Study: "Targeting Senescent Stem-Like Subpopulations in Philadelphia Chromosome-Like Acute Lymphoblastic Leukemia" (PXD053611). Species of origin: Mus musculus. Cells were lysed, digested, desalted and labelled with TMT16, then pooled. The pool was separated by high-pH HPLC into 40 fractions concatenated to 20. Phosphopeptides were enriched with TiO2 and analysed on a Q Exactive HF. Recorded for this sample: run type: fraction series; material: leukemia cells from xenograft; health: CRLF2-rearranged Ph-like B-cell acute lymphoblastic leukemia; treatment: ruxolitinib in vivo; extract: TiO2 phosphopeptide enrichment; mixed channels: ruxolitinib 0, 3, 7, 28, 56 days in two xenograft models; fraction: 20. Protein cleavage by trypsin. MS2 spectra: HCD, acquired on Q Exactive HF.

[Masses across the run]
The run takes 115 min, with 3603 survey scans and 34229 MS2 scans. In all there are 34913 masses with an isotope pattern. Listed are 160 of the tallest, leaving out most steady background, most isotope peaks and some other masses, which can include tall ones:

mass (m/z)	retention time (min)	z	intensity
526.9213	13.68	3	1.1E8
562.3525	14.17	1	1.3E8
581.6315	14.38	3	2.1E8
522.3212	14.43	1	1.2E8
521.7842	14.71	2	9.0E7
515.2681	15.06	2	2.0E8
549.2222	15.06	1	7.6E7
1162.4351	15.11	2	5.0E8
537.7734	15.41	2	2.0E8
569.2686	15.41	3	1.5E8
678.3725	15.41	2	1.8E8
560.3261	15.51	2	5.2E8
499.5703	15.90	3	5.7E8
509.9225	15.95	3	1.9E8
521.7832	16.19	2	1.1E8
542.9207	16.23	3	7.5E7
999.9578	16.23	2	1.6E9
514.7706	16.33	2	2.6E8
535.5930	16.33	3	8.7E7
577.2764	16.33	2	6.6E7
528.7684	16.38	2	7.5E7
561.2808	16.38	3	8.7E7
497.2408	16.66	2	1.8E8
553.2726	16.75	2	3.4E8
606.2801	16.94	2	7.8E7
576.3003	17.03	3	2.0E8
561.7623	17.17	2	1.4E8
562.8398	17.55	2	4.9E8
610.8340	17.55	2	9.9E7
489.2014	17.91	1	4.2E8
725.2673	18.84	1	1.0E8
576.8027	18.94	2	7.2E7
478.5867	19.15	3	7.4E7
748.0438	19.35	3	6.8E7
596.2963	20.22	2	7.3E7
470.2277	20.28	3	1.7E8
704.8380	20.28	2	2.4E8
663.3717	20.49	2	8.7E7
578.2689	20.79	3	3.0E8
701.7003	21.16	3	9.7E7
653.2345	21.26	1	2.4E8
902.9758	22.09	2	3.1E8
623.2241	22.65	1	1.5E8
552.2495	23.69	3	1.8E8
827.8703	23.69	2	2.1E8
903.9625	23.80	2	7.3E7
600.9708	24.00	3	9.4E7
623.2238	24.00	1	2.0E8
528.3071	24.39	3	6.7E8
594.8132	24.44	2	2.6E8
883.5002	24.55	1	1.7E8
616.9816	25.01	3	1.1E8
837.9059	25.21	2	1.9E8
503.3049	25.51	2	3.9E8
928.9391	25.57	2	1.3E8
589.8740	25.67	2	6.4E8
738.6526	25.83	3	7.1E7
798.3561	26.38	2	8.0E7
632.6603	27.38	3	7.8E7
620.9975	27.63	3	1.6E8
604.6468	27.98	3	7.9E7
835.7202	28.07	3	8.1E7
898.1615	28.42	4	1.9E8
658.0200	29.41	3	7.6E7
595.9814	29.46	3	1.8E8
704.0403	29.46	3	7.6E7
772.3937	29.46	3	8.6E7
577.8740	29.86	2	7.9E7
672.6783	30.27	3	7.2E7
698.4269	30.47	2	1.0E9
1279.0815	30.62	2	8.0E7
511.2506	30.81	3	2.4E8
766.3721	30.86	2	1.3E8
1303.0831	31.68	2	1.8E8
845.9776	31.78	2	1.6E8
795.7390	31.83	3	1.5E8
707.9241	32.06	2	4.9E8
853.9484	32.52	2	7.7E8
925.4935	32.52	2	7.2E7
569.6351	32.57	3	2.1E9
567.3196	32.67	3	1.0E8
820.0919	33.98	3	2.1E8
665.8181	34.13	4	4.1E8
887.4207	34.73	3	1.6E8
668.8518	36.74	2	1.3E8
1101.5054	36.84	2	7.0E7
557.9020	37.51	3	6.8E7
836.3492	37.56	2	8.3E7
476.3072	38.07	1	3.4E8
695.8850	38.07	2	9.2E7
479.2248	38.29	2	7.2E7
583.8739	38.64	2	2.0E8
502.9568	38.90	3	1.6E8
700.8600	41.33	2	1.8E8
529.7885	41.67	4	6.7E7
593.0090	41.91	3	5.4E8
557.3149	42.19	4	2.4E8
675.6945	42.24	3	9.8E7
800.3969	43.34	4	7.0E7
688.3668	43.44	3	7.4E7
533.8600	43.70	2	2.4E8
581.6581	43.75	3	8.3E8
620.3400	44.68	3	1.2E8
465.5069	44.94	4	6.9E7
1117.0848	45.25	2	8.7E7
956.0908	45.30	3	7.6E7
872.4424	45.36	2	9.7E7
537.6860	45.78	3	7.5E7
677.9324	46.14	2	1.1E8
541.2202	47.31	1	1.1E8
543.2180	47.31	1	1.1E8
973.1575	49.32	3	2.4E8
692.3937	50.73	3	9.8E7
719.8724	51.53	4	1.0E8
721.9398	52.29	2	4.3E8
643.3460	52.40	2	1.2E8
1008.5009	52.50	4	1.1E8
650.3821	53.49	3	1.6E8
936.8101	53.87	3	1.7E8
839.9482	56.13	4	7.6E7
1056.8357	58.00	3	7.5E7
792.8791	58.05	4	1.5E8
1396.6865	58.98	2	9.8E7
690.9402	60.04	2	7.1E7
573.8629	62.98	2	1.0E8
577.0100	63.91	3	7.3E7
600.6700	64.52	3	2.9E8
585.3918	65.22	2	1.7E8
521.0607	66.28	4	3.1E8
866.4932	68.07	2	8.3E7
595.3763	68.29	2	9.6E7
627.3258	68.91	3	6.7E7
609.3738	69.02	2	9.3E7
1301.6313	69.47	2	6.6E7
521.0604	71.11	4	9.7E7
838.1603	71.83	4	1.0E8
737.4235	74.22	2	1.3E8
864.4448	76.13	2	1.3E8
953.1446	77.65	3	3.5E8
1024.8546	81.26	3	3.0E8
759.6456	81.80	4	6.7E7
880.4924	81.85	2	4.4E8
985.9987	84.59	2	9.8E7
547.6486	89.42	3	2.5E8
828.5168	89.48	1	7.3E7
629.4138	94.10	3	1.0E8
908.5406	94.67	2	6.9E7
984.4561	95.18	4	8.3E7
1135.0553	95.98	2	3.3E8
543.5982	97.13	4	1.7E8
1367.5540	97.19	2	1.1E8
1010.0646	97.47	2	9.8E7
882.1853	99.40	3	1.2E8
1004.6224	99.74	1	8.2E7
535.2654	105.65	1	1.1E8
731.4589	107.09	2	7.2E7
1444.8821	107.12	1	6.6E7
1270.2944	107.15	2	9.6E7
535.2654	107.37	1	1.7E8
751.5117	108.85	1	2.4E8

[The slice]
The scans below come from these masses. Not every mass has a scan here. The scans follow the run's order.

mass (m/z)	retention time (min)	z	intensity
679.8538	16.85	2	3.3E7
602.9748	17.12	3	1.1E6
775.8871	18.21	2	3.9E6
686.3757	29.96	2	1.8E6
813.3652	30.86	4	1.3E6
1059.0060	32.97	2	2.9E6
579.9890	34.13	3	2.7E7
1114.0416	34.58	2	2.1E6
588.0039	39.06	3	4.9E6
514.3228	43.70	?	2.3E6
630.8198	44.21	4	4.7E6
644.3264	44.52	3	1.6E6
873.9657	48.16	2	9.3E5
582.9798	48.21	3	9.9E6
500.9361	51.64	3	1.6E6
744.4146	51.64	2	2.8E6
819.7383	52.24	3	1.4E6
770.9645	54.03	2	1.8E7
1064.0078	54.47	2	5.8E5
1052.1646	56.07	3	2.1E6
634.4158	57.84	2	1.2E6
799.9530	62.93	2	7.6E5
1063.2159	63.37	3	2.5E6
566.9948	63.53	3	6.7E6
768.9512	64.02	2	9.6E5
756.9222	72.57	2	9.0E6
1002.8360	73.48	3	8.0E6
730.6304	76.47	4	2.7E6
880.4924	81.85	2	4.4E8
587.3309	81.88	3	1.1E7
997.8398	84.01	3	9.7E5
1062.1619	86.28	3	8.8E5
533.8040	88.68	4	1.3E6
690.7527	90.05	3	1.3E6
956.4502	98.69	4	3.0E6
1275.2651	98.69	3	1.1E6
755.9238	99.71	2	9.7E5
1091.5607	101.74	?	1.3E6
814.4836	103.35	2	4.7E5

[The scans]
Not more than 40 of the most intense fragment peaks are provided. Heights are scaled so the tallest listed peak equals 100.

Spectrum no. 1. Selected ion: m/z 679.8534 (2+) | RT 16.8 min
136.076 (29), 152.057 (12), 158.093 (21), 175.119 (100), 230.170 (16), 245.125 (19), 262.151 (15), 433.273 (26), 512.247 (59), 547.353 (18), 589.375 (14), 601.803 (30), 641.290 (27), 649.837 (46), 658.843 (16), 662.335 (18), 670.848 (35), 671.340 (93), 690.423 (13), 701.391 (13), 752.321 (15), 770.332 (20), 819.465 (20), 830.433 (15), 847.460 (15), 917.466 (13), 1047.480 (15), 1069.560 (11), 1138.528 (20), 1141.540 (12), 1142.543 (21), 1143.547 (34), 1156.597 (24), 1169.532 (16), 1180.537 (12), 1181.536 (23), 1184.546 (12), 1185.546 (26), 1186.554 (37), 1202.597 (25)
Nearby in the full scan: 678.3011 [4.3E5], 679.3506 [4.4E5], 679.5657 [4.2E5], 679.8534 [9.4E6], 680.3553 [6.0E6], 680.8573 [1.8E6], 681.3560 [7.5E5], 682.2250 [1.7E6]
Fragment assignments: 175.119 (y1), 262.151 (y2), 512.247 (y4), 641.290 (y5), 770.332 (y6), 433.273 (b1), 589.375 (b2), 847.460 (b4), 158.093 (y1-NH3), 245.125 (y2-NH3), 752.321 (y6-H2O), 701.391 (b3-NH3), 830.433 (b4-NH3), 917.466 (b5-NH3), 690.423 (a3), 819.465 (a4), 670.848 (parent-H2O^2), 671.340 (parent-NH3^2), 136.076 (immonium Y)
Ranking:
* [TMTpro]-QREESYSR 0.99

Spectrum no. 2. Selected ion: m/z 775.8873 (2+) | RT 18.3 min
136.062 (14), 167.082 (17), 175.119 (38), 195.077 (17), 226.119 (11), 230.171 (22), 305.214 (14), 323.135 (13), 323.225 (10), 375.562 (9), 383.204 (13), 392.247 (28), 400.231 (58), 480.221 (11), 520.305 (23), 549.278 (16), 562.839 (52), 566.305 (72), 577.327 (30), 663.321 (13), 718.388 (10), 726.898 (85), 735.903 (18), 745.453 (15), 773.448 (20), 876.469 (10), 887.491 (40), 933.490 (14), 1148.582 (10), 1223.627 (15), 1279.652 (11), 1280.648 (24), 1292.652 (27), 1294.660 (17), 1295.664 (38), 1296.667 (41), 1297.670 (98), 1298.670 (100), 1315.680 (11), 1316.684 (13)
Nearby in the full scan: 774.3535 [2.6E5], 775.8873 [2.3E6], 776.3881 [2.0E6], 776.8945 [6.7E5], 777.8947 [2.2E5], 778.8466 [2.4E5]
Fragment assignments: 175.119 (y1), 400.231 (y3), 392.247 (b1), 520.305 (b2), 577.327 (b3), 773.448 (b5), 887.491 (b6), 383.204 (y3-NH3), 566.305 (y5-H3PO4), 876.469 (y8-H3PO4), 933.490 (y9-H3PO4), 745.453 (a5), 726.898 (parent-H3PO4^2), 305.214 (tag ion)
Ranking:
* [TMTpro]-SQGPVNPS[Phospho]PQR 0.99

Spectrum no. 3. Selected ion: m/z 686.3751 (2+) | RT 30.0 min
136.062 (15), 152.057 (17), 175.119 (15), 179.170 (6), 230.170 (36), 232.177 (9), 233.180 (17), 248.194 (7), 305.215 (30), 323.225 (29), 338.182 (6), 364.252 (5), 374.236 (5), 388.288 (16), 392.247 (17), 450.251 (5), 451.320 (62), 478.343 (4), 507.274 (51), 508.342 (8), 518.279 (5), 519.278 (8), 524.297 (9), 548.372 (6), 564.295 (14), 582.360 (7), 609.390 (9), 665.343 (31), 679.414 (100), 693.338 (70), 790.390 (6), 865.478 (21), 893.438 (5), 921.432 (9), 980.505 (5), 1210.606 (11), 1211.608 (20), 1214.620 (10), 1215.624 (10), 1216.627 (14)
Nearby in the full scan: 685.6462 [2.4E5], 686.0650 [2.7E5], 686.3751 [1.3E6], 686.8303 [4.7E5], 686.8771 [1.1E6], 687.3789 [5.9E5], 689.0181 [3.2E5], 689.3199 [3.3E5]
Fragment assignments: 451.320 (y1), 582.360 (y2), 679.414 (y3), 865.478 (y5), 980.505 (y6), 392.247 (b1), 507.274 (b2), 564.295 (b3), 693.338 (b4), 790.390 (b5), 921.432 (b6), 364.252 (a1), 665.343 (a4), 893.438 (a6), 305.215 (tag ion)
Ranking:
* [TMTpro]-SDGEPMK[TMTpro] 0.99

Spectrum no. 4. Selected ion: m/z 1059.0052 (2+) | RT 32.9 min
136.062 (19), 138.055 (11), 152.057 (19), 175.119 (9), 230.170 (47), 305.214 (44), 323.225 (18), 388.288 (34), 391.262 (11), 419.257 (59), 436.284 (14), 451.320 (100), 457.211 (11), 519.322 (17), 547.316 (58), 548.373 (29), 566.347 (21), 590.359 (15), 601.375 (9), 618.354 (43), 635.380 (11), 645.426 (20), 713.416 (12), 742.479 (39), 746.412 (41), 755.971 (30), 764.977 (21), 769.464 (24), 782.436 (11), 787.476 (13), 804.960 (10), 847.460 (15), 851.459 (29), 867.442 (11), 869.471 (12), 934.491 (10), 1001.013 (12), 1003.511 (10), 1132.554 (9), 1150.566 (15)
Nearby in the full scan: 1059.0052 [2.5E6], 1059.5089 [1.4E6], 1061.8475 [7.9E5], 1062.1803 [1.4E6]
Fragment assignments: 451.320 (y1), 566.347 (y2), 713.416 (y3), 419.257 (b1), 547.316 (b2), 618.354 (b3), 746.412 (b4), 847.460 (b5), 934.491 (b6), 1150.566 (b8), 782.436 (y4-H3PO4), 869.471 (y5-H3PO4), 1003.511 (b7-H2O), 1132.554 (b8-H2O), 391.262 (a1), 519.322 (a2), 590.359 (a3), 305.214 (tag ion)
Ranking:
* [TMTpro]-NQAQTSSESS[Phospho]FDK[TMTpro] 0.90
* [TMTpro]-NQAQTSSES[Phospho]SFDK[TMTpro] 0.05

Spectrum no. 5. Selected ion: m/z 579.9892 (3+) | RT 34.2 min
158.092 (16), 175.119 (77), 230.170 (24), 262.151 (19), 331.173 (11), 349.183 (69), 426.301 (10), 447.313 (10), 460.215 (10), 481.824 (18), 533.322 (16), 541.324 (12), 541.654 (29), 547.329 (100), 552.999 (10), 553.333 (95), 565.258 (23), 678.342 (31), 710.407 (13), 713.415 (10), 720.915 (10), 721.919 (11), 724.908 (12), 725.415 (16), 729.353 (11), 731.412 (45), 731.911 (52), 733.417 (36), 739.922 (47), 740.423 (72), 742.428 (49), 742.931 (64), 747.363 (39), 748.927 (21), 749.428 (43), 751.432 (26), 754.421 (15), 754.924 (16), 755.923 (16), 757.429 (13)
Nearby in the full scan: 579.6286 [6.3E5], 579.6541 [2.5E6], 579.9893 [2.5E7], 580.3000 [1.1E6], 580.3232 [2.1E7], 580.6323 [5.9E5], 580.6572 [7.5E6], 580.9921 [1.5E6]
Fragment assignments: 175.119 (y1), 262.151 (y2), 349.183 (y3), 565.258 (y5), 678.342 (y6), 447.313 (b2^2), 158.092 (y1-NH3), 331.173 (y3-H2O), 460.215 (y4-H2O), 747.363 (y7-H3PO4), 481.824 (b3-H3PO4^2), 547.329 (parent-H3PO4^3)
Ranking:
* [TMTpro]-K[TMTpro]RS[Phospho]ISESSR 0.99

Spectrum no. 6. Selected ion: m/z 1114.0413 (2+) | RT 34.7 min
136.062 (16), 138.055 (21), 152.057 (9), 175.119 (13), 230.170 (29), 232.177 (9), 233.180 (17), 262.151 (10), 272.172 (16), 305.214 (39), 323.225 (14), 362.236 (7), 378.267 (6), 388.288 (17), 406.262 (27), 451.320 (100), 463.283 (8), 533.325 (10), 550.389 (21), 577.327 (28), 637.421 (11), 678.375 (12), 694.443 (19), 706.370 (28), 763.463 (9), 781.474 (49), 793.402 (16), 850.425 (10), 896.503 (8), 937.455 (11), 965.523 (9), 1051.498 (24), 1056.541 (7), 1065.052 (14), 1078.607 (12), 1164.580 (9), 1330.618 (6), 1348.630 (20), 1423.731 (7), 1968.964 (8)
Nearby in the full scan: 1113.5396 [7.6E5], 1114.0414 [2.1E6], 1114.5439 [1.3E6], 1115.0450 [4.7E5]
Fragment assignments: 451.320 (y1), 550.389 (y2), 637.421 (y3), 694.443 (y4), 781.474 (y5), 896.503 (y6), 406.262 (b1), 463.283 (b2), 577.327 (b3), 706.370 (b4), 793.402 (b5), 850.425 (b6), 937.455 (b7), 1051.498 (b8), 1164.580 (b9), 763.463 (y5-H2O), 965.523 (y7-H3PO4), 1078.607 (y8-H3PO4), 1423.731 (y12-H3PO4), 1348.630 (b11-H3PO4), 378.267 (a1), 678.375 (a4), 1065.052 (parent-H3PO4^2), 305.214 (tag ion)
Ranking:
* [TMTpro]-TGNESGSNLS[Phospho]DSGSVK[TMTpro] 0.99

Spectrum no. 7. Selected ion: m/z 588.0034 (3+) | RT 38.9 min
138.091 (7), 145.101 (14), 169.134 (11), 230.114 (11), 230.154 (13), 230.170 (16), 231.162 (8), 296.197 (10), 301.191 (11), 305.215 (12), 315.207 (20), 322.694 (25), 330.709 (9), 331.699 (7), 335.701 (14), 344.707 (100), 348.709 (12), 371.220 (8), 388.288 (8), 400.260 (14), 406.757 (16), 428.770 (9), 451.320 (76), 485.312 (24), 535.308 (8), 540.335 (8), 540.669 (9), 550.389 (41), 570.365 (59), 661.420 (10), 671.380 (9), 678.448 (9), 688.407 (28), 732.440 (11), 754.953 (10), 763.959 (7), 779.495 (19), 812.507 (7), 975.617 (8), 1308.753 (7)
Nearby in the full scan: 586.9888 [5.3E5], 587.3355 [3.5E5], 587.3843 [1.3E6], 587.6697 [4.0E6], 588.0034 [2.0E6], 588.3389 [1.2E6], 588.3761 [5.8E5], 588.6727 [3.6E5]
Fragment assignments: 451.320 (y1), 550.389 (y2), 678.448 (y3), 779.495 (y4), 975.617 (y6), 231.162 (b1^2), 661.420 (y3-NH3), 301.191 (b3-H2O^2), 688.407 (b4-H3PO4), 344.707 (b4-H3PO4^2), 230.114 (internal-TQ), 305.215 (tag ion)
Ranking:
* [TMTpro]-RGTS[Phospho]PVTQVK[TMTpro] with an M+1 precursor 0.35
* [TMTpro]-RGT[Phospho]SPVTQVK[TMTpro] with an M+1 precursor 0.30

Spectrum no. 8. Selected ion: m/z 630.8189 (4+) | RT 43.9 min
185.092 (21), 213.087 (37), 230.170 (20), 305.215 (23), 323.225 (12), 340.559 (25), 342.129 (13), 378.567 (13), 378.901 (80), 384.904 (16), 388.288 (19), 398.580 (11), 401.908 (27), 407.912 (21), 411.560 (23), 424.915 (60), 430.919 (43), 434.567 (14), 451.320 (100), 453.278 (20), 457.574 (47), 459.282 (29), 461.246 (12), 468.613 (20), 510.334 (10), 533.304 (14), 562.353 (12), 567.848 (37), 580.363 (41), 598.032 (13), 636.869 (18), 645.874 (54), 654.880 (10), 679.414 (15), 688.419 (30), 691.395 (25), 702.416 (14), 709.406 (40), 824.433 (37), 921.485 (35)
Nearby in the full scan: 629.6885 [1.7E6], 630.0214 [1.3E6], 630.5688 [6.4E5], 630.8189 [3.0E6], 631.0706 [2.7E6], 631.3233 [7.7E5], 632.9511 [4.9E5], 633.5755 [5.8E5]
Fragment assignments: 451.320 (y1), 580.363 (y2), 709.406 (y3), 824.433 (y4), 921.485 (y5), 461.246 (y5^2), 411.560 (b5^3), 562.353 (y2-H2O), 691.395 (y3-H2O), 510.334 (b4-H3PO4^2), 567.848 (b5-H3PO4^2), 342.129 (internal-PDE), 305.215 (tag ion)
Ranking:
* [TMTpro]-RK[TMTpro]GS[Phospho]DSS[Phospho]IPDEEK[TMTpro] 0.55
* [TMTpro]-RK[TMTpro]GS[Phospho]DS[Phospho]SIPDEEK[TMTpro] 0.45

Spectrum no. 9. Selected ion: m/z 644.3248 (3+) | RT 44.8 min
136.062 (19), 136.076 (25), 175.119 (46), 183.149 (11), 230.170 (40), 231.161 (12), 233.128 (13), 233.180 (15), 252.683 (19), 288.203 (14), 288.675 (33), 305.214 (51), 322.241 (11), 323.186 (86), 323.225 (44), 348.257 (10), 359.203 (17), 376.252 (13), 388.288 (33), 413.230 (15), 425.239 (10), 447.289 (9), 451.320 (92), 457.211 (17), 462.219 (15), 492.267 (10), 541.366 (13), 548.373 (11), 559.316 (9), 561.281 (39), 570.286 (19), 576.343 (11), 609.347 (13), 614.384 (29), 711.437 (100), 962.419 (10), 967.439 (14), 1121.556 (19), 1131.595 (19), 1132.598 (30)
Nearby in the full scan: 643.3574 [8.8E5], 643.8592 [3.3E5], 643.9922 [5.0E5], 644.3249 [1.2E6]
Fragment assignments: 451.320 (y1), 614.384 (y2), 711.437 (y3), 231.161 (b1^2), 576.343 (b2), 288.675 (b2^2), 559.316 (b2-NH3), 323.186 (b3-H3PO4^2), 462.219 (b5-H2O^2), 1121.556 (b7-H3PO4), 561.281 (b7-H3PO4^2), 136.076 (immonium Y), 305.214 (tag ion)
Ranking:
* [TMTpro]-RDS[Phospho]PTYDPYK[TMTpro] with an M+1 precursor 0.55

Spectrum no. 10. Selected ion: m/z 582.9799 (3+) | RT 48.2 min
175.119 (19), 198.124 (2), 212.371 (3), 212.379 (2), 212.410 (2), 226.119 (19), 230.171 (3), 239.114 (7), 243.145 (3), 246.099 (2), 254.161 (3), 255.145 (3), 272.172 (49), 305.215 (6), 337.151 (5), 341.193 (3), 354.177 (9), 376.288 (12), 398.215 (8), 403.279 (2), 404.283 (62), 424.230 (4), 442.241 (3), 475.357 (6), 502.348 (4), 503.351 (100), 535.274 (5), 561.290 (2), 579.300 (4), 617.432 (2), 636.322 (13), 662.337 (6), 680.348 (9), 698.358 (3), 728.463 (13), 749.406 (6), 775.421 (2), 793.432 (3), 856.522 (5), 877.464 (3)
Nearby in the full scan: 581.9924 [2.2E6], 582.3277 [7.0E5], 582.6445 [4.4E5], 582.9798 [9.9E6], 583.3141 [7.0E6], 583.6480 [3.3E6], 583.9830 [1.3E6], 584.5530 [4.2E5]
Fragment assignments: 175.119 (y1), 272.172 (y2), 404.283 (b1), 503.351 (b2), 728.463 (b4), 856.522 (b5), 254.161 (y2-H2O), 255.145 (y2-NH3), 341.193 (y3-H3PO4), 442.241 (y4-H3PO4), 579.300 (y5-H3PO4), 680.348 (y6-H3PO4), 793.432 (y7-H3PO4), 376.288 (a1), 475.357 (a2), 198.124 (internal-PQ-CO), 226.119 (internal-PQ), 239.114 (internal-TH), 354.177 (internal-PQQ), 305.215 (tag ion)
Ranking:
* [TMTpro]-VVPQQITHTS[Phospho]PR 0.98

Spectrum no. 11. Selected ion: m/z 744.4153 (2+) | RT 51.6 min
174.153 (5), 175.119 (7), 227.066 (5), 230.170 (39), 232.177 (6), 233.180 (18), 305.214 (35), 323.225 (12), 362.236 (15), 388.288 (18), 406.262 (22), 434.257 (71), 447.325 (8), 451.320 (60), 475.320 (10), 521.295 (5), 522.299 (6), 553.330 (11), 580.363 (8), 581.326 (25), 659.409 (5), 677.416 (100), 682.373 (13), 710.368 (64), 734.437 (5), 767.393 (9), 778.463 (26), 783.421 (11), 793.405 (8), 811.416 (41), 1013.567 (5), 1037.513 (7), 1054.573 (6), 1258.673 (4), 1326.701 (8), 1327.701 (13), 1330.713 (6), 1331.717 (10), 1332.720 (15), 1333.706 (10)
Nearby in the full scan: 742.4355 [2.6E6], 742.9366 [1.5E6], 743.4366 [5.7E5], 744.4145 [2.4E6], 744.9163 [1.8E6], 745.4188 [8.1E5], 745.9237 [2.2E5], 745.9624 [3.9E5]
Fragment assignments: 451.320 (y1), 580.363 (y2), 677.416 (y3), 778.463 (y4), 1054.573 (y6), 434.257 (b1), 581.326 (b2), 710.368 (b3), 811.416 (b4), 1037.513 (b6), 659.409 (y3-H2O), 793.405 (b4-H2O), 406.262 (a1), 553.330 (a2), 682.373 (a3), 783.421 (a4), 305.214 (tag ion)
Ranking:
* [TMTpro]-EFETPEK[TMTpro] 0.99

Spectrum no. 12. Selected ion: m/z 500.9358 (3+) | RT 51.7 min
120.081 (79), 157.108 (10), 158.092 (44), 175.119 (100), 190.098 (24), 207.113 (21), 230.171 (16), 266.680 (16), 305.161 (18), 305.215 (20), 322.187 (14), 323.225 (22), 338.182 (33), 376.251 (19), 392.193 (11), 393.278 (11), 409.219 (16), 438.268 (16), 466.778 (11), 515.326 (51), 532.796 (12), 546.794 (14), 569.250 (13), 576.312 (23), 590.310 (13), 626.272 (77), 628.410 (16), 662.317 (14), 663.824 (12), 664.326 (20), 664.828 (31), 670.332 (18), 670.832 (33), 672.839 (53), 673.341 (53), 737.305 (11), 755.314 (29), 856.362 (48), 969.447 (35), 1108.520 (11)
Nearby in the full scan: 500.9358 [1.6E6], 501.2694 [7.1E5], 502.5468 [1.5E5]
Fragment assignments: 175.119 (y1), 322.187 (y2), 409.219 (y3), 569.250 (y4), 626.272 (y5), 755.314 (y6), 856.362 (y7), 969.447 (y8), 376.251 (b1), 266.680 (b2^2), 323.225 (b3^2), 438.268 (b5^2), 466.778 (b6^2), 546.794 (b7^2), 590.310 (b8^2), 157.108 (y1-H2O), 158.092 (y1-NH3), 305.161 (y2-NH3), 392.193 (y3-NH3), 737.305 (y6-H2O), 1108.520 (y9-NH3), 515.326 (b2-NH3), 628.410 (b3-NH3), 120.081 (immonium F), 305.215 (tag ion)
Ranking:
* [TMTpro]-ARLTEGC[Carbamidomethyl]SFR 0.99

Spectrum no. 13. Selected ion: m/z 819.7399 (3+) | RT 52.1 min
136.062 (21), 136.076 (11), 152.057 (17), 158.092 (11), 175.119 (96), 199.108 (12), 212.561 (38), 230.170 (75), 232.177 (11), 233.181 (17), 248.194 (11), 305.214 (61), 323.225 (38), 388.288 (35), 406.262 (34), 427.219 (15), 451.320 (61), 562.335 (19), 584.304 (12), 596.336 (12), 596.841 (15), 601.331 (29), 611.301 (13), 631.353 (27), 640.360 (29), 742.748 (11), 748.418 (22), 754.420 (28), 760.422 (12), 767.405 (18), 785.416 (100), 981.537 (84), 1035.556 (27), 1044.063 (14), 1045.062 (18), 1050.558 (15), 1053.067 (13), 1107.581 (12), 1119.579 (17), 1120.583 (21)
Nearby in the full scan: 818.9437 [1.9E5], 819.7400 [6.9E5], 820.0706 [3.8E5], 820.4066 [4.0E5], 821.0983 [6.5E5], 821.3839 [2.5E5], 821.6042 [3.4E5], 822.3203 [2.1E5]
Fragment assignments: 175.119 (y1), 601.331 (y5), 785.416 (y7), 981.537 (y9), 406.262 (b1), 158.092 (y1-NH3), 584.304 (y5-NH3), 767.405 (y7-H2O), 1050.558 (y10-H3PO4), 562.335 (b5-H3PO4^2), 427.219 (internal-PTLD), 611.301 (internal-PSPTLD), 305.214 (tag ion)
Ranking:
* [TMTpro]-TS[Phospho]SK[TMTpro]ESS[Phospho]PVPSPTLDR with an M+1 precursor 0.45
* [TMTpro]-TSS[Phospho]K[TMTpro]ESS[Phospho]PVPSPTLDR with an M+1 precursor 0.35

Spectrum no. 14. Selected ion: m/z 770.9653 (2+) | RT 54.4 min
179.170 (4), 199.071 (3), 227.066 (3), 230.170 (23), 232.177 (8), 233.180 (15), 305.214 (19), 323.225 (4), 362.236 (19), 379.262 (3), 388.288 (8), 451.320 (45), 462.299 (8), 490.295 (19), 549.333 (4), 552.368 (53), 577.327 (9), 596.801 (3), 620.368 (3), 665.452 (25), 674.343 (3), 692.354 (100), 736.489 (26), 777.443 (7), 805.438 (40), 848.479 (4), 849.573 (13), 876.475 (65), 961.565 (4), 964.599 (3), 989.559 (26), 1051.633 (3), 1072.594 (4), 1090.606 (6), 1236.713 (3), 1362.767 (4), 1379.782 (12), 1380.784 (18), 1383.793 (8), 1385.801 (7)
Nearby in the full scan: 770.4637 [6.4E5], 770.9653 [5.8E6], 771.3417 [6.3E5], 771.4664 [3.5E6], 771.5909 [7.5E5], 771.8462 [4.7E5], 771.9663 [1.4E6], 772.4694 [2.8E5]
Fragment assignments: 451.320 (y1), 552.368 (y2), 665.452 (y3), 736.489 (y4), 849.573 (y5), 964.599 (y6), 1051.633 (y7), 362.236 (b1), 490.295 (b2), 577.327 (b3), 692.354 (b4), 805.438 (b5), 876.475 (b6), 989.559 (b7), 1090.606 (b8), 674.343 (b4-H2O), 1072.594 (b8-H2O), 462.299 (a2), 549.333 (a3), 777.443 (a5), 848.479 (a6), 961.565 (a7), 305.214 (tag ion)
Ranking:
* [TMTpro]-GQSDLAITK[TMTpro] 0.75

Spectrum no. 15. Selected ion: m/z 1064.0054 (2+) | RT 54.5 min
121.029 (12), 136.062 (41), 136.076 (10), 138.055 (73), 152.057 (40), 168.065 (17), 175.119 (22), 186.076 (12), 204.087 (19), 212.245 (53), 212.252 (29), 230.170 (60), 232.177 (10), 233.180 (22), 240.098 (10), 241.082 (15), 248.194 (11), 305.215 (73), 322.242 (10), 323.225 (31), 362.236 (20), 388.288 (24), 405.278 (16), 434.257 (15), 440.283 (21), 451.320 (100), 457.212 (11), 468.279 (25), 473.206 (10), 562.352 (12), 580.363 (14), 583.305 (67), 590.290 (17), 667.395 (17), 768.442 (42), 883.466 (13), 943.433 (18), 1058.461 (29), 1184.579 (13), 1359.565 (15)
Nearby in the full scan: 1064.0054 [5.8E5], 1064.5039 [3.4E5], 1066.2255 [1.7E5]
Fragment assignments: 451.320 (y1), 580.363 (y2), 667.395 (y3), 768.442 (y4), 883.466 (y5), 1184.579 (y7), 468.279 (b1), 583.305 (b2), 943.433 (b6), 1058.461 (b7), 1359.565 (b9), 562.352 (y2-H2O), 440.283 (a1), 136.076 (immonium Y), 305.215 (tag ion)
Ranking:
* [TMTpro]-YDTGSDDWDTSEK[TMTpro] 0.99

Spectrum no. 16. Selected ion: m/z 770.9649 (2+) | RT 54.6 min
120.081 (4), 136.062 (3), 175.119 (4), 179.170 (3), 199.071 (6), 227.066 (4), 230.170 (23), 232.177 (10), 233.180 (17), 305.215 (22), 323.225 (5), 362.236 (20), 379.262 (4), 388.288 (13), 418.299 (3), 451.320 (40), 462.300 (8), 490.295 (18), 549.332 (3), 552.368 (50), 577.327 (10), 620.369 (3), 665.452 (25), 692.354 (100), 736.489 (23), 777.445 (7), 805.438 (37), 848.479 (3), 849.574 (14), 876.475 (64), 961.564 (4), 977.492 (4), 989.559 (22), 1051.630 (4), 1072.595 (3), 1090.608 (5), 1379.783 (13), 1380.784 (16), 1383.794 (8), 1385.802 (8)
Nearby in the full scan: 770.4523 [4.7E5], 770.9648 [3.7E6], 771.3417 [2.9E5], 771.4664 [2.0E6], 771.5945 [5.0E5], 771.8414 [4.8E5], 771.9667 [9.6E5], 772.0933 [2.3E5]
Fragment assignments: 451.320 (y1), 552.368 (y2), 665.452 (y3), 736.489 (y4), 849.574 (y5), 1051.630 (y7), 362.236 (b1), 490.295 (b2), 577.327 (b3), 692.354 (b4), 805.438 (b5), 876.475 (b6), 989.559 (b7), 1090.608 (b8), 1072.595 (b8-H2O), 462.300 (a2), 549.332 (a3), 777.445 (a5), 848.479 (a6), 961.564 (a7), 305.215 (tag ion)
Ranking:
* [TMTpro]-GQSDLAITK[TMTpro] 0.75

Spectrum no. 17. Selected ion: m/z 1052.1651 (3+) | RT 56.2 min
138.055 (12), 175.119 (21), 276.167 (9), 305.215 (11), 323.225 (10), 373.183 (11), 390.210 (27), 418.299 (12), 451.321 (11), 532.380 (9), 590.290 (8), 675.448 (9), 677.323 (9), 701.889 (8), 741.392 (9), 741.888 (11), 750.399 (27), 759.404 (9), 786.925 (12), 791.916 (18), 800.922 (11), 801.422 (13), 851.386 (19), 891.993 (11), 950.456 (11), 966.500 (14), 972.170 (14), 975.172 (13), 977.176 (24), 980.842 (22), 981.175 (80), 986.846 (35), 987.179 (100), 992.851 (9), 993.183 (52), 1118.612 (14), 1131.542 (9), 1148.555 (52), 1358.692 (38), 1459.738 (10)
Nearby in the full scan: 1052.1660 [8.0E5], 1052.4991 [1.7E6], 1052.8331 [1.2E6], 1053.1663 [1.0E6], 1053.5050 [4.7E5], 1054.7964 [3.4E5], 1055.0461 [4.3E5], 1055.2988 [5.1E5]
Fragment assignments: 175.119 (y1), 276.167 (y2), 390.210 (y3), 590.290 (y5), 677.323 (y6), 851.386 (y8), 950.456 (y9), 1148.555 (y11), 1358.692 (y13), 418.299 (b1), 1118.612 (b7), 373.183 (y3-NH3), 759.404 (b11-H3PO4^2), 675.448 (a3), 305.215 (tag ion)
Ranking:
* [TMTpro]-LREQGTESRSS[Phospho]T[Phospho]PLPTVSSSAENTR 0.35
* [TMTpro]-LREQGTESRS[Phospho]ST[Phospho]PLPTVSSSAENTR 0.20
* [TMTpro]-LREQGTES[Phospho]RSST[Phospho]PLPTVSSSAENTR 0.20
* [TMTpro]-LREQGTESRS[Phospho]S[Phospho]TPLPTVSSSAENTR 0.10

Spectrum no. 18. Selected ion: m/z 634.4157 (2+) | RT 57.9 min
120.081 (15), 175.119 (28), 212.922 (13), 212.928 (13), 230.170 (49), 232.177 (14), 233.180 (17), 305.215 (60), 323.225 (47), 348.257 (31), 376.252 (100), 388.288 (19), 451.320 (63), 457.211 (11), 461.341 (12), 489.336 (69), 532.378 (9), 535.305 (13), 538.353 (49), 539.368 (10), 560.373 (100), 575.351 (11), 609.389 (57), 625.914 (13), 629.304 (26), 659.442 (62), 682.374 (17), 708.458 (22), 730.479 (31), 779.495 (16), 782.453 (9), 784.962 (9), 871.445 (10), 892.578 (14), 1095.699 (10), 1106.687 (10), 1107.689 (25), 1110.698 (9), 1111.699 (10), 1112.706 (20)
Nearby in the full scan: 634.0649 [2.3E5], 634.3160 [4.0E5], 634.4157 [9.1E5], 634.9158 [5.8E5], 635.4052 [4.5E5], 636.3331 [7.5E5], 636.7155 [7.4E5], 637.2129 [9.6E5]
Fragment assignments: 451.320 (y1), 538.353 (y2), 609.389 (y3), 708.458 (y4), 779.495 (y5), 892.578 (y6), 376.252 (b1), 489.336 (b2), 560.373 (b3), 659.442 (b4), 730.479 (b5), 348.257 (a1), 461.341 (a2), 532.378 (a3), 305.215 (tag ion)
Ranking:
* [TMTpro]-ALAVASK[TMTpro] 0.99

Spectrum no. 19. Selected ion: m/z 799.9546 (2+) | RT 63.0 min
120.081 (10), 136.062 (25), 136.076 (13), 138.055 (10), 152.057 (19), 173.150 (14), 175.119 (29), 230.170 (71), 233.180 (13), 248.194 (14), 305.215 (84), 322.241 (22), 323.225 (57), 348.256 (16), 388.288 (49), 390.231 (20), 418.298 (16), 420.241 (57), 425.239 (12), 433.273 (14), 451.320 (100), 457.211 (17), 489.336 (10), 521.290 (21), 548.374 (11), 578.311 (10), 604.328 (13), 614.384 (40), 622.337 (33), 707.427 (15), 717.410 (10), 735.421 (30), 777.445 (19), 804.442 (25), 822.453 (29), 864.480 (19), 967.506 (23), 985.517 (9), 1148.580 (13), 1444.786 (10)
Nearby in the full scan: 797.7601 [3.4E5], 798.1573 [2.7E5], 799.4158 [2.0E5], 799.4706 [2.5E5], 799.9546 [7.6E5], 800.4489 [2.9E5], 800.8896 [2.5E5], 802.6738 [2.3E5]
Fragment assignments: 451.320 (y1), 614.384 (y2), 777.445 (y3), 864.480 (y4), 420.241 (b1), 521.290 (b2), 622.337 (b3), 735.421 (b4), 822.453 (b5), 985.517 (b6), 1148.580 (b7), 604.328 (b3-H2O), 717.410 (b4-H2O), 804.442 (b5-H2O), 967.506 (b6-H2O), 707.427 (a4), 136.076 (immonium Y), 305.215 (tag ion)
Ranking:
* [TMTpro]-DTTLSYYK[TMTpro] 0.99

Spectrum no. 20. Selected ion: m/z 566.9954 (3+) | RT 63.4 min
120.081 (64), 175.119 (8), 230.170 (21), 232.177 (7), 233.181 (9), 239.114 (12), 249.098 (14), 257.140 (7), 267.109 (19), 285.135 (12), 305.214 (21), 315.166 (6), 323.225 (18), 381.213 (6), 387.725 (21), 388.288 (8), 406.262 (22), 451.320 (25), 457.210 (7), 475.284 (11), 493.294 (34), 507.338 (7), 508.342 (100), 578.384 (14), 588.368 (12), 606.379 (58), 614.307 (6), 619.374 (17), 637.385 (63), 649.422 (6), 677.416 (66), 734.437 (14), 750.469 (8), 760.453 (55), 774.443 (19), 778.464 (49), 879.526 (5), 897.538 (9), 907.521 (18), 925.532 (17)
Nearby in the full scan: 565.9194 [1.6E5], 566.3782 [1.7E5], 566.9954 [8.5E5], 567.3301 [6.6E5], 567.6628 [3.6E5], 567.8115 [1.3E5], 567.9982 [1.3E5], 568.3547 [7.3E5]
Fragment assignments: 451.320 (y1), 508.342 (y2), 637.385 (y3), 774.443 (y4), 387.725 (y4^2), 406.262 (b1), 493.294 (b2), 606.379 (b3), 677.416 (b4), 778.464 (b5), 925.532 (b6), 619.374 (y3-H2O), 475.284 (b2-H2O), 588.368 (b3-H2O), 760.453 (b5-H2O), 907.521 (b6-H2O), 578.384 (a3), 649.422 (a4), 750.469 (a5), 897.538 (a6), 239.114 (internal-HE-CO), 249.098 (internal-HE-H2O), 257.140 (internal-FH-CO), 267.109 (internal-HE), 285.135 (internal-FH), 120.081 (immonium F), 305.214 (tag ion)
Ranking:
* [TMTpro]-TSLATFHEGK[TMTpro] 0.99

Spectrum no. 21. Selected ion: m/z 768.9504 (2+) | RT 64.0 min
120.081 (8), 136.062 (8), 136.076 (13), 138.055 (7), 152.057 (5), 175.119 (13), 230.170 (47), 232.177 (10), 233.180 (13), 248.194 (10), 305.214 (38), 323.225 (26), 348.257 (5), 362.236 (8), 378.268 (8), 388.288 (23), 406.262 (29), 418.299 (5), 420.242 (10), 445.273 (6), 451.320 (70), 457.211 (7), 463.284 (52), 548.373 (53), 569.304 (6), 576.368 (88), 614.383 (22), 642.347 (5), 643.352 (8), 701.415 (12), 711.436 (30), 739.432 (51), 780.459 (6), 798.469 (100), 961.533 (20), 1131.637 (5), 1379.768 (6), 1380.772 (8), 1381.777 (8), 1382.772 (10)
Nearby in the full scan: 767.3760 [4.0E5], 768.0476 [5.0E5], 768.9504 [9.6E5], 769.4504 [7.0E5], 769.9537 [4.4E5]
Fragment assignments: 451.320 (y1), 614.383 (y2), 701.415 (y3), 798.469 (y4), 961.533 (y5), 1131.637 (y7), 406.262 (b1), 463.284 (b2), 576.368 (b3), 739.432 (b4), 780.459 (y4-H2O), 445.273 (b2-H2O), 378.268 (a1), 548.373 (a3), 711.436 (a4), 136.076 (immonium Y), 305.214 (tag ion)
Ranking:
* [TMTpro]-TGLYPSYK[TMTpro] 0.99

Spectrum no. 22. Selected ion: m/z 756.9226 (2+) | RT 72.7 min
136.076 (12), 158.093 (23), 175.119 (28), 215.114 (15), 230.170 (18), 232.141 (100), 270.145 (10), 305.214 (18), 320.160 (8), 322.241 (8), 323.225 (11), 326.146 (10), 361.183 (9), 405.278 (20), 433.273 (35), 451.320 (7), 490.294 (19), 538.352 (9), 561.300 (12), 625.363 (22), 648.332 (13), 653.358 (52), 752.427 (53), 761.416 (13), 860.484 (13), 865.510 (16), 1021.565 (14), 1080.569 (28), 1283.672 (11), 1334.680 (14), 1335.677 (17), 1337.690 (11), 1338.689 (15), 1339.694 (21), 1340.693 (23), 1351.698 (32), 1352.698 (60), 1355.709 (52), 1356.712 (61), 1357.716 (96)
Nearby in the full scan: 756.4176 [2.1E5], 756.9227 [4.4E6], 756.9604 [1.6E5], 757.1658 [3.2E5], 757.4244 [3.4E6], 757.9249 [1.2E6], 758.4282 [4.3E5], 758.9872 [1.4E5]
Fragment assignments: 175.119 (y1), 232.141 (y2), 361.183 (y3), 561.300 (y5), 648.332 (y6), 761.416 (y7), 860.484 (y8), 1080.569 (y10), 433.273 (b1), 490.294 (b2), 653.358 (b3), 752.427 (b4), 865.510 (b5), 158.093 (y1-NH3), 215.114 (y2-NH3), 1021.565 (b7-H2O), 405.278 (a1), 625.363 (a3), 320.160 (internal-GYV), 136.076 (immonium Y), 305.214 (tag ion)
Ranking:
* [TMTpro]-QGYVLSSIEGR 0.99

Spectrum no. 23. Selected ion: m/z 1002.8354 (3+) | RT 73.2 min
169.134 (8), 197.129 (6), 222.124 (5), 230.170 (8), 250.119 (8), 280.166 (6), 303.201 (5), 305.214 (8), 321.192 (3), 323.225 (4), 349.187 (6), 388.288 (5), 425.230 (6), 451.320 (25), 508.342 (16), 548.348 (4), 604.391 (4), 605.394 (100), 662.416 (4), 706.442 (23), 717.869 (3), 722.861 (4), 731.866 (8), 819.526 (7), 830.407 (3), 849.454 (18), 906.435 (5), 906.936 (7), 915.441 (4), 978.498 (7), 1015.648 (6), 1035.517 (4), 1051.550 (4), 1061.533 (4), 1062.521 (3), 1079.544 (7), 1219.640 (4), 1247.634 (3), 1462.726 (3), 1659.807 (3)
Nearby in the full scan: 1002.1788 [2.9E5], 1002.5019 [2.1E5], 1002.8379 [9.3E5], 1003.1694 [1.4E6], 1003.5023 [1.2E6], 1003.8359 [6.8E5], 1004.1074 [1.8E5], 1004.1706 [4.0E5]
Fragment assignments: 451.320 (y1), 508.342 (y2), 605.394 (y3), 303.201 (y3^2), 706.442 (y4), 819.526 (y5), 1015.648 (y7), 548.348 (b2), 849.454 (b4), 425.230 (b4^2), 978.498 (b5), 1079.544 (b6), 1247.634 (b8), 1462.726 (b10), 731.866 (b10^2), 1061.533 (b6-H2O), 1062.521 (b6-NH3), 722.861 (b10-H2O^2), 1659.807 (b13-CH4SO), 1051.550 (a6), 1219.640 (a8), 169.134 (internal-PV-CO), 197.129 (internal-PV), 305.214 (tag ion)
Ranking:
* [TMTpro]-SRWDETPASQM[Oxidation]GGST[Phospho]PVLTPGK[TMTpro] 0.70
* [TMTpro]-SRWDETPASQM[Oxidation]GGS[Phospho]TPVLTPGK[TMTpro] 0.25

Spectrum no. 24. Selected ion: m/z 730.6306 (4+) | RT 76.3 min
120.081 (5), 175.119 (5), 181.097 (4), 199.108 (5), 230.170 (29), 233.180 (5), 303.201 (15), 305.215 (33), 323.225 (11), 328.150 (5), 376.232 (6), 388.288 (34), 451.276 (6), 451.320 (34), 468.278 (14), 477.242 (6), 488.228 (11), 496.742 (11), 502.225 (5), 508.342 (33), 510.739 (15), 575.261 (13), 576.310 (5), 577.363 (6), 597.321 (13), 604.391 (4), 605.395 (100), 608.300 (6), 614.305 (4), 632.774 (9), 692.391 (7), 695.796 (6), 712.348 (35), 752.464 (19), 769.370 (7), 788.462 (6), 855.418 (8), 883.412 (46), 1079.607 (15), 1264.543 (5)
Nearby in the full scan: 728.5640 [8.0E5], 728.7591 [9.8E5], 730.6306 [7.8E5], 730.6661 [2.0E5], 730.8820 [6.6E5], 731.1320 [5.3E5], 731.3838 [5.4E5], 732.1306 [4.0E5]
Fragment assignments: 451.320 (y1), 508.342 (y2), 605.395 (y3), 303.201 (y3^2), 752.464 (y4), 1079.607 (y7), 468.278 (b1), 597.321 (b2), 712.348 (b3), 769.370 (b4), 883.412 (b5), 510.739 (b6^2), 575.261 (b7^2), 1264.543 (b8), 632.774 (b8^2), 614.305 (b11^3), 502.225 (b6-NH3^2), 695.796 (b10-H2O^2), 855.418 (a5), 181.097 (internal-PT-H2O), 199.108 (internal-PT), 328.150 (internal-PTE), 577.363 (internal-GSK[TMTpro]), 692.391 (internal-DGSK[TMTpro]), 120.081 (immonium F), 305.215 (tag ion)
Ranking:
* [TMTpro]-YEDGNHEDGSK[TMTpro]PTEFPGK[TMTpro] 0.99

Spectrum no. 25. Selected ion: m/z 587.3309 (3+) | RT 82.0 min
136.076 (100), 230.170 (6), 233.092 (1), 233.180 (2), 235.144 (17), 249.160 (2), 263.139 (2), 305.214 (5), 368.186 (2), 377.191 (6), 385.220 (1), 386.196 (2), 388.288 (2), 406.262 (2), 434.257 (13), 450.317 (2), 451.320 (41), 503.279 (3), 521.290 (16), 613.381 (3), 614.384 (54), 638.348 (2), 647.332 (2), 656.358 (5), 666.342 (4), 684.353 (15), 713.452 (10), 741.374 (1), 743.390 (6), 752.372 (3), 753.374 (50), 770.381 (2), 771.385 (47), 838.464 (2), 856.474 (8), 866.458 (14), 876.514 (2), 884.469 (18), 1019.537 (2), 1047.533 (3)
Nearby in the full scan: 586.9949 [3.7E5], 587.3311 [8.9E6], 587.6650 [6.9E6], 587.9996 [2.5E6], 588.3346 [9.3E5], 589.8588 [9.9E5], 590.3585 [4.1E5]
Fragment assignments: 451.320 (y1), 614.384 (y2), 713.452 (y3), 876.514 (y4), 434.257 (b1), 521.290 (b2), 684.353 (b3), 771.385 (b4), 884.469 (b5), 1047.533 (b6), 503.279 (b2-H2O), 666.342 (b3-H2O), 753.374 (b4-H2O), 866.458 (b5-H2O), 406.262 (a1), 656.358 (a3), 743.390 (a4), 856.474 (a5), 1019.537 (a6), 235.144 (internal-YV-CO), 263.139 (internal-YV), 136.076 (immonium Y), 305.214 (tag ion)
Ranking:
* [TMTpro]-ESYSIYVYK[TMTpro] 0.99

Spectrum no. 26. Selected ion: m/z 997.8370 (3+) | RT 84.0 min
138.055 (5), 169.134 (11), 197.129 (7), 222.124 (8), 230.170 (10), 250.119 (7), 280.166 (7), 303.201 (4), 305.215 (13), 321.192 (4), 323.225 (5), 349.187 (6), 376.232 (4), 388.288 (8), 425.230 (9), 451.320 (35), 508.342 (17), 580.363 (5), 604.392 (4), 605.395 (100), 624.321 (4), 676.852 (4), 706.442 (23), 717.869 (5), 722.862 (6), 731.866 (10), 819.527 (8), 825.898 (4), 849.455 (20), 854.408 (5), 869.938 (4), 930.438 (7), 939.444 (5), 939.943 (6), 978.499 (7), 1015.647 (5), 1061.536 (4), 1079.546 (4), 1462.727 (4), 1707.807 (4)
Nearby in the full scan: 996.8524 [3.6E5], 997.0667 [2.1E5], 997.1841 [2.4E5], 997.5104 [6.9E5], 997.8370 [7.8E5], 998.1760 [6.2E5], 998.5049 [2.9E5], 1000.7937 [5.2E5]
Fragment assignments: 451.320 (y1), 508.342 (y2), 605.395 (y3), 303.201 (y3^2), 706.442 (y4), 819.527 (y5), 1015.647 (y7), 849.455 (b4), 425.230 (b4^2), 978.499 (b5), 1079.546 (b6), 624.321 (b8^2), 1462.727 (b10), 731.866 (b10^2), 825.898 (b12^2), 1707.807 (b13), 854.408 (b13^2), 1061.536 (b6-H2O), 722.862 (b10-H2O^2), 939.444 (b15-H3PO4^2), 169.134 (internal-PV-CO), 197.129 (internal-PV), 305.215 (tag ion), 939.943 (b15-H3PO4^2+i)
Ranking:
* [TMTpro]-SRWDETPASQMGGST[Phospho]PVLTPGK[TMTpro] with an M+1 precursor 0.80
* [TMTpro]-SRWDETPASQMGGS[Phospho]TPVLTPGK[TMTpro] with an M+1 precursor 0.20

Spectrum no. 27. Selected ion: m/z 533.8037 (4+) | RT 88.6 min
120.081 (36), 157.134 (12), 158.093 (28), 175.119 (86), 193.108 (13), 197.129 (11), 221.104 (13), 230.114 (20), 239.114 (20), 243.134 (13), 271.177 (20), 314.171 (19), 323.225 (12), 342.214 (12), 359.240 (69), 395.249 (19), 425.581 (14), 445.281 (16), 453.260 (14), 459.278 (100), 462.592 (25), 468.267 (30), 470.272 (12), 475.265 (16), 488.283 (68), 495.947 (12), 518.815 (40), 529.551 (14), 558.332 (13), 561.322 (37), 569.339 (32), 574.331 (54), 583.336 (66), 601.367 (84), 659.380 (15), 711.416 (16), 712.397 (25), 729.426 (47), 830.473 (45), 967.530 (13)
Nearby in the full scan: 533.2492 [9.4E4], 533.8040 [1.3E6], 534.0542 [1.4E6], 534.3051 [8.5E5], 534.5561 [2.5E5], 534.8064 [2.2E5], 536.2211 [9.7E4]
Fragment assignments: 175.119 (y1), 359.240 (y3), 488.283 (y4), 601.367 (y5), 729.426 (y6), 830.473 (y7), 967.530 (y8), 395.249 (b4^2), 459.278 (b5^2), 583.336 (b7^2), 158.093 (y1-NH3), 271.177 (y2-NH3), 342.214 (y3-NH3), 470.272 (y4-H2O), 711.416 (y6-H2O), 712.397 (y6-NH3), 475.265 (y8-H2O^2), 558.332 (b2-NH3), 659.380 (b3-NH3), 574.331 (b7-H2O^2), 529.551 (parent-NH3^4), 221.104 (internal-TH-H2O), 230.114 (internal-TQ), 239.114 (internal-TH), 243.134 (internal-IE), 314.171 (internal-IEA), 120.081 (immonium F)
Ranking:
* [TMTpro]-RNTIQFTHTQIEAIR 0.99

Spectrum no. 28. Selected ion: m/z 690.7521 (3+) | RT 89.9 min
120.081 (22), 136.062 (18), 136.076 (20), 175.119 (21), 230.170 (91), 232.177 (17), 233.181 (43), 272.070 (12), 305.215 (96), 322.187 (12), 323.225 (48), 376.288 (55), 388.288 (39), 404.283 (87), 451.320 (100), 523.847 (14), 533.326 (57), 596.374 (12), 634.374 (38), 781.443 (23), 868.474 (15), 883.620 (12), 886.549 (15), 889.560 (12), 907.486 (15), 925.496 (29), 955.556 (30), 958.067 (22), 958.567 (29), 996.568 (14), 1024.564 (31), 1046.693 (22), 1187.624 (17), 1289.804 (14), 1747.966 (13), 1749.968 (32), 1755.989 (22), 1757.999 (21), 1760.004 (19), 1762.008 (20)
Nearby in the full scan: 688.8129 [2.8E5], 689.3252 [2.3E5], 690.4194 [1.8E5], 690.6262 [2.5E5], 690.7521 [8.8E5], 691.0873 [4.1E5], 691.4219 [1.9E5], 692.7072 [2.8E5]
Fragment assignments: 451.320 (y1), 883.620 (y2), 1046.693 (y3), 523.847 (y3^2), 1289.804 (y6), 404.283 (b1), 533.326 (b2), 634.374 (b3), 781.443 (b4), 868.474 (b5), 925.496 (b6), 1024.564 (b7), 1187.624 (b8), 907.486 (b6-H2O), 376.288 (a1), 996.568 (a7), 596.374 (internal-YK[TMTpro]), 120.081 (immonium F), 136.076 (immonium Y), 305.215 (tag ion)
Ranking:
* [TMTpro]-VETFSGVYK[TMTpro]K[TMTpro] 0.99

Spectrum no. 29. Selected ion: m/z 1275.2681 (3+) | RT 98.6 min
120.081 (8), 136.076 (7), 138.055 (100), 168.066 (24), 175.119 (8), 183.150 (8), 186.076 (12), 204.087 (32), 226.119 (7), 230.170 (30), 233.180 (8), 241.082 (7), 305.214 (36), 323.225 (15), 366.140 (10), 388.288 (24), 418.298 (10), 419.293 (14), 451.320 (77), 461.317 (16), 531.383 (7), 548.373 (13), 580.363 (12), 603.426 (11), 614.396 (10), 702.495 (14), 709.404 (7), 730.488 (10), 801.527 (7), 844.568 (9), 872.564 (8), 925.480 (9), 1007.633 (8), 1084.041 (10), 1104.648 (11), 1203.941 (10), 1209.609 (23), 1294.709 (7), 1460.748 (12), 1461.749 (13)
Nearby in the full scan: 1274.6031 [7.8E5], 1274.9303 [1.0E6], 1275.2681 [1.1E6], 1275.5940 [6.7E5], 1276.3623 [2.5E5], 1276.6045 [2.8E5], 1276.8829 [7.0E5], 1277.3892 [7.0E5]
Fragment assignments: 451.320 (y1), 580.363 (y2), 709.404 (y3), 925.480 (y5), 461.317 (b1), 730.488 (b4), 801.527 (b5), 872.564 (b6), 614.396 (b3-NH3), 1104.648 (b8-H3PO4), 603.426 (a3), 702.495 (a4), 844.568 (a6), 136.076 (immonium Y), 305.214 (tag ion)
Ranking:
* [TMTpro]-RGLVAAYS[Phospho]GDS[Phospho]DNEEELVERLESEEEK[TMTpro] with an M+2 precursor 0.45
* [TMTpro]-RGLVAAYSGDS[Phospho]DNEEELVERLES[Phospho]EEEK[TMTpro] with an M+2 precursor 0.30

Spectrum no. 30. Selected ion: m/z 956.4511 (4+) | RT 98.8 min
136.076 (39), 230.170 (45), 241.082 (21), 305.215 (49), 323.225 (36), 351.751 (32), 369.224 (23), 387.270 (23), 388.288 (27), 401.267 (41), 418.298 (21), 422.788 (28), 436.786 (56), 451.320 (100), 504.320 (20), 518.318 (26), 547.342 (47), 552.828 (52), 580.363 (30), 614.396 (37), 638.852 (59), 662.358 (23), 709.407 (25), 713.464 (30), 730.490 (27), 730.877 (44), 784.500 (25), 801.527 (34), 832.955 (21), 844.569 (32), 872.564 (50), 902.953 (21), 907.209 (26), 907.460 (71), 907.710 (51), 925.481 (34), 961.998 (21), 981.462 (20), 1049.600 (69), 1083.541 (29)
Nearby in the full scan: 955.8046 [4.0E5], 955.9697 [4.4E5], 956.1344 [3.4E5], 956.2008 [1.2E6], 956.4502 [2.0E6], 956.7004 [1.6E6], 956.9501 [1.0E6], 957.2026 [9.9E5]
Fragment assignments: 451.320 (y1), 580.363 (y2), 709.407 (y3), 925.481 (y5), 662.358 (y8^2), 832.955 (y11^2), 961.998 (y13^2), 1083.541 (y15^2), 730.490 (b4), 801.527 (b5), 401.267 (b5^2), 872.564 (b6), 436.786 (b6^2), 518.318 (b7^2), 614.396 (b3-NH3), 713.464 (b4-NH3), 784.500 (b5-NH3), 552.828 (b8-H3PO4^2), 638.852 (b10-H3PO4^2), 844.569 (a6), 136.076 (immonium Y), 305.215 (tag ion)
Ranking:
* [TMTpro]-RGLVAAYS[Phospho]GDS[Phospho]DNEEELVERLESEEEK[TMTpro] with an M+1 precursor 0.98

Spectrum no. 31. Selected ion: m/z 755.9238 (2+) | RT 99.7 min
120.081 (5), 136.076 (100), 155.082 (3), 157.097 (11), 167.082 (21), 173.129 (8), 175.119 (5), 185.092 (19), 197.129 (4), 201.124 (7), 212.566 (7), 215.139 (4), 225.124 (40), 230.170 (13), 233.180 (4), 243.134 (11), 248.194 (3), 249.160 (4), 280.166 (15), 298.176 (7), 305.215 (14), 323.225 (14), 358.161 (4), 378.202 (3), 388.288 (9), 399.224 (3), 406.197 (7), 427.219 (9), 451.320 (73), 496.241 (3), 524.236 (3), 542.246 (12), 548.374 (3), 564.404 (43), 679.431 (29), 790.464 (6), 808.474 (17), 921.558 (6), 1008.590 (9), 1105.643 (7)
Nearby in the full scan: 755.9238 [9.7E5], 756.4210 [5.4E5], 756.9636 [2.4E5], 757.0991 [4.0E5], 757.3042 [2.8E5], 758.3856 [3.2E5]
Fragment assignments: 451.320 (y1), 564.404 (y2), 679.431 (y3), 808.474 (y4), 921.558 (y5), 1008.590 (y6), 1105.643 (y7), 243.134 (b2), 406.197 (b3), 790.464 (y4-H2O), 225.124 (b2-H2O), 215.139 (a2), 378.202 (a3), 157.097 (internal-PS-CO), 167.082 (internal-PS-H2O), 173.129 (internal-SL-CO), 185.092 (internal-PS), 201.124 (internal-SL), 280.166 (internal-PSL-H2O), 298.176 (internal-PSL), 358.161 (internal-LED), 427.219 (internal-PSLE), 542.246 (internal-PSLED), 136.076 (immonium Y), 305.215 (tag ion)
Ranking:
* [Acetyl]-SLYPSLEDLK[TMTpro] 0.99

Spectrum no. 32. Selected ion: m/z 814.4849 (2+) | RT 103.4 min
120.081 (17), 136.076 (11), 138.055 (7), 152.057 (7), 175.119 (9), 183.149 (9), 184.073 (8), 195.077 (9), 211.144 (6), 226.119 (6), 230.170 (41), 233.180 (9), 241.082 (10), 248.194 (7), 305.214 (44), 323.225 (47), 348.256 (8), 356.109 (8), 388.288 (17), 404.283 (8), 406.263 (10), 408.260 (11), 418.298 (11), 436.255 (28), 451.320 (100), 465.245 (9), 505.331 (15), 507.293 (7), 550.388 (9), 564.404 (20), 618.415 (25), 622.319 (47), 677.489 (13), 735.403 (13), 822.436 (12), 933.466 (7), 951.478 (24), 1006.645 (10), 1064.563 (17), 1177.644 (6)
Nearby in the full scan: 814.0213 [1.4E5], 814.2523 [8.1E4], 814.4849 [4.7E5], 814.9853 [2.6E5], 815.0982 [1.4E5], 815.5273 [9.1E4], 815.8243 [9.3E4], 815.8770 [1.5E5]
Fragment assignments: 451.320 (y1), 564.404 (y2), 677.489 (y3), 1006.645 (y6), 436.255 (b1), 507.293 (b2), 622.319 (b3), 735.403 (b4), 822.436 (b5), 951.478 (b6), 1064.563 (b7), 1177.644 (b8), 933.466 (b6-H2O), 408.260 (a1), 305.214 (tag ion)
Ranking:
* [TMTpro]-MADLSELLK[TMTpro] 0.99

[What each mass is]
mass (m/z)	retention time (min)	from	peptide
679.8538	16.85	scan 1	[TMTpro]-QREESYSR
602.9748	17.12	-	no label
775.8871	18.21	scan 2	[TMTpro]-SQGPVNPS[Phospho]PQR
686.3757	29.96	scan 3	[TMTpro]-SDGEPMK[TMTpro]
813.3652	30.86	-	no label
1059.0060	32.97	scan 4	[TMTpro]-NQAQTSSESS[Phospho]FDK[TMTpro] (site uncertain)
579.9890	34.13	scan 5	[TMTpro]-K[TMTpro]RS[Phospho]ISESSR
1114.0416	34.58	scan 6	[TMTpro]-TGNESGSNLS[Phospho]DSGSVK[TMTpro]
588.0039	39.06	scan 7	[TMTpro]-RGTS[Phospho]PVTQVK[TMTpro] with an M+1 precursor (only a guess)
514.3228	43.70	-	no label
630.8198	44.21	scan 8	[TMTpro]-RK[TMTpro]GS[Phospho]DSS[Phospho]IPDEEK[TMTpro] (site uncertain)
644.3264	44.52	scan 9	[TMTpro]-RDS[Phospho]PTYDPYK[TMTpro] with an M+1 precursor (uncertain)
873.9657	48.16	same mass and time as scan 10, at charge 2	[TMTpro]-VVPQQITHTS[Phospho]PR
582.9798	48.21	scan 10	[TMTpro]-VVPQQITHTS[Phospho]PR
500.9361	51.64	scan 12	[TMTpro]-ARLTEGC[Carbamidomethyl]SFR
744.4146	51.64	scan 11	[TMTpro]-EFETPEK[TMTpro]
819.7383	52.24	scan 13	[TMTpro]-TS[Phospho]SK[TMTpro]ESS[Phospho]PVPSPTLDR with an M+1 precursor (only a guess)
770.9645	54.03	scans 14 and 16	[TMTpro]-GQSDLAITK[TMTpro] (uncertain)
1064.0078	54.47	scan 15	[TMTpro]-YDTGSDDWDTSEK[TMTpro]
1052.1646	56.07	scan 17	[TMTpro]-LREQGTESRSS[Phospho]T[Phospho]PLPTVSSSAENTR (site uncertain)
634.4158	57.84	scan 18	[TMTpro]-ALAVASK[TMTpro]
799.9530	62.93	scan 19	[TMTpro]-DTTLSYYK[TMTpro]
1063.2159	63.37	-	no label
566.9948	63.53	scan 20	[TMTpro]-TSLATFHEGK[TMTpro]
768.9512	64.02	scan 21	[TMTpro]-TGLYPSYK[TMTpro]
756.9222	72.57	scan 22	[TMTpro]-QGYVLSSIEGR
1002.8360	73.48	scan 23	[TMTpro]-SRWDETPASQM[Oxidation]GGST[Phospho]PVLTPGK[TMTpro] (site uncertain)
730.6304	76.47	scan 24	[TMTpro]-YEDGNHEDGSK[TMTpro]PTEFPGK[TMTpro]
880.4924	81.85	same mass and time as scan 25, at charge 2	[TMTpro]-ESYSIYVYK[TMTpro]
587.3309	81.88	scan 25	[TMTpro]-ESYSIYVYK[TMTpro]
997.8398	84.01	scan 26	[TMTpro]-SRWDETPASQMGGST[Phospho]PVLTPGK[TMTpro] with an M+1 precursor (site uncertain)
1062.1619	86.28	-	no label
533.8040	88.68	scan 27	[TMTpro]-RNTIQFTHTQIEAIR
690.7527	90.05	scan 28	[TMTpro]-VETFSGVYK[TMTpro]K[TMTpro]
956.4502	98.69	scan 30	[TMTpro]-RGLVAAYS[Phospho]GDS[Phospho]DNEEELVERLESEEEK[TMTpro] with an M+1 precursor
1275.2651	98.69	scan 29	[TMTpro]-RGLVAAYS[Phospho]GDS[Phospho]DNEEELVERLESEEEK[TMTpro] with an M+2 precursor (only a guess)
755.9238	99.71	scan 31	[Acetyl]-SLYPSLEDLK[TMTpro]
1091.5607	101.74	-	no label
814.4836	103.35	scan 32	[TMTpro]-MADLSELLK[TMTpro]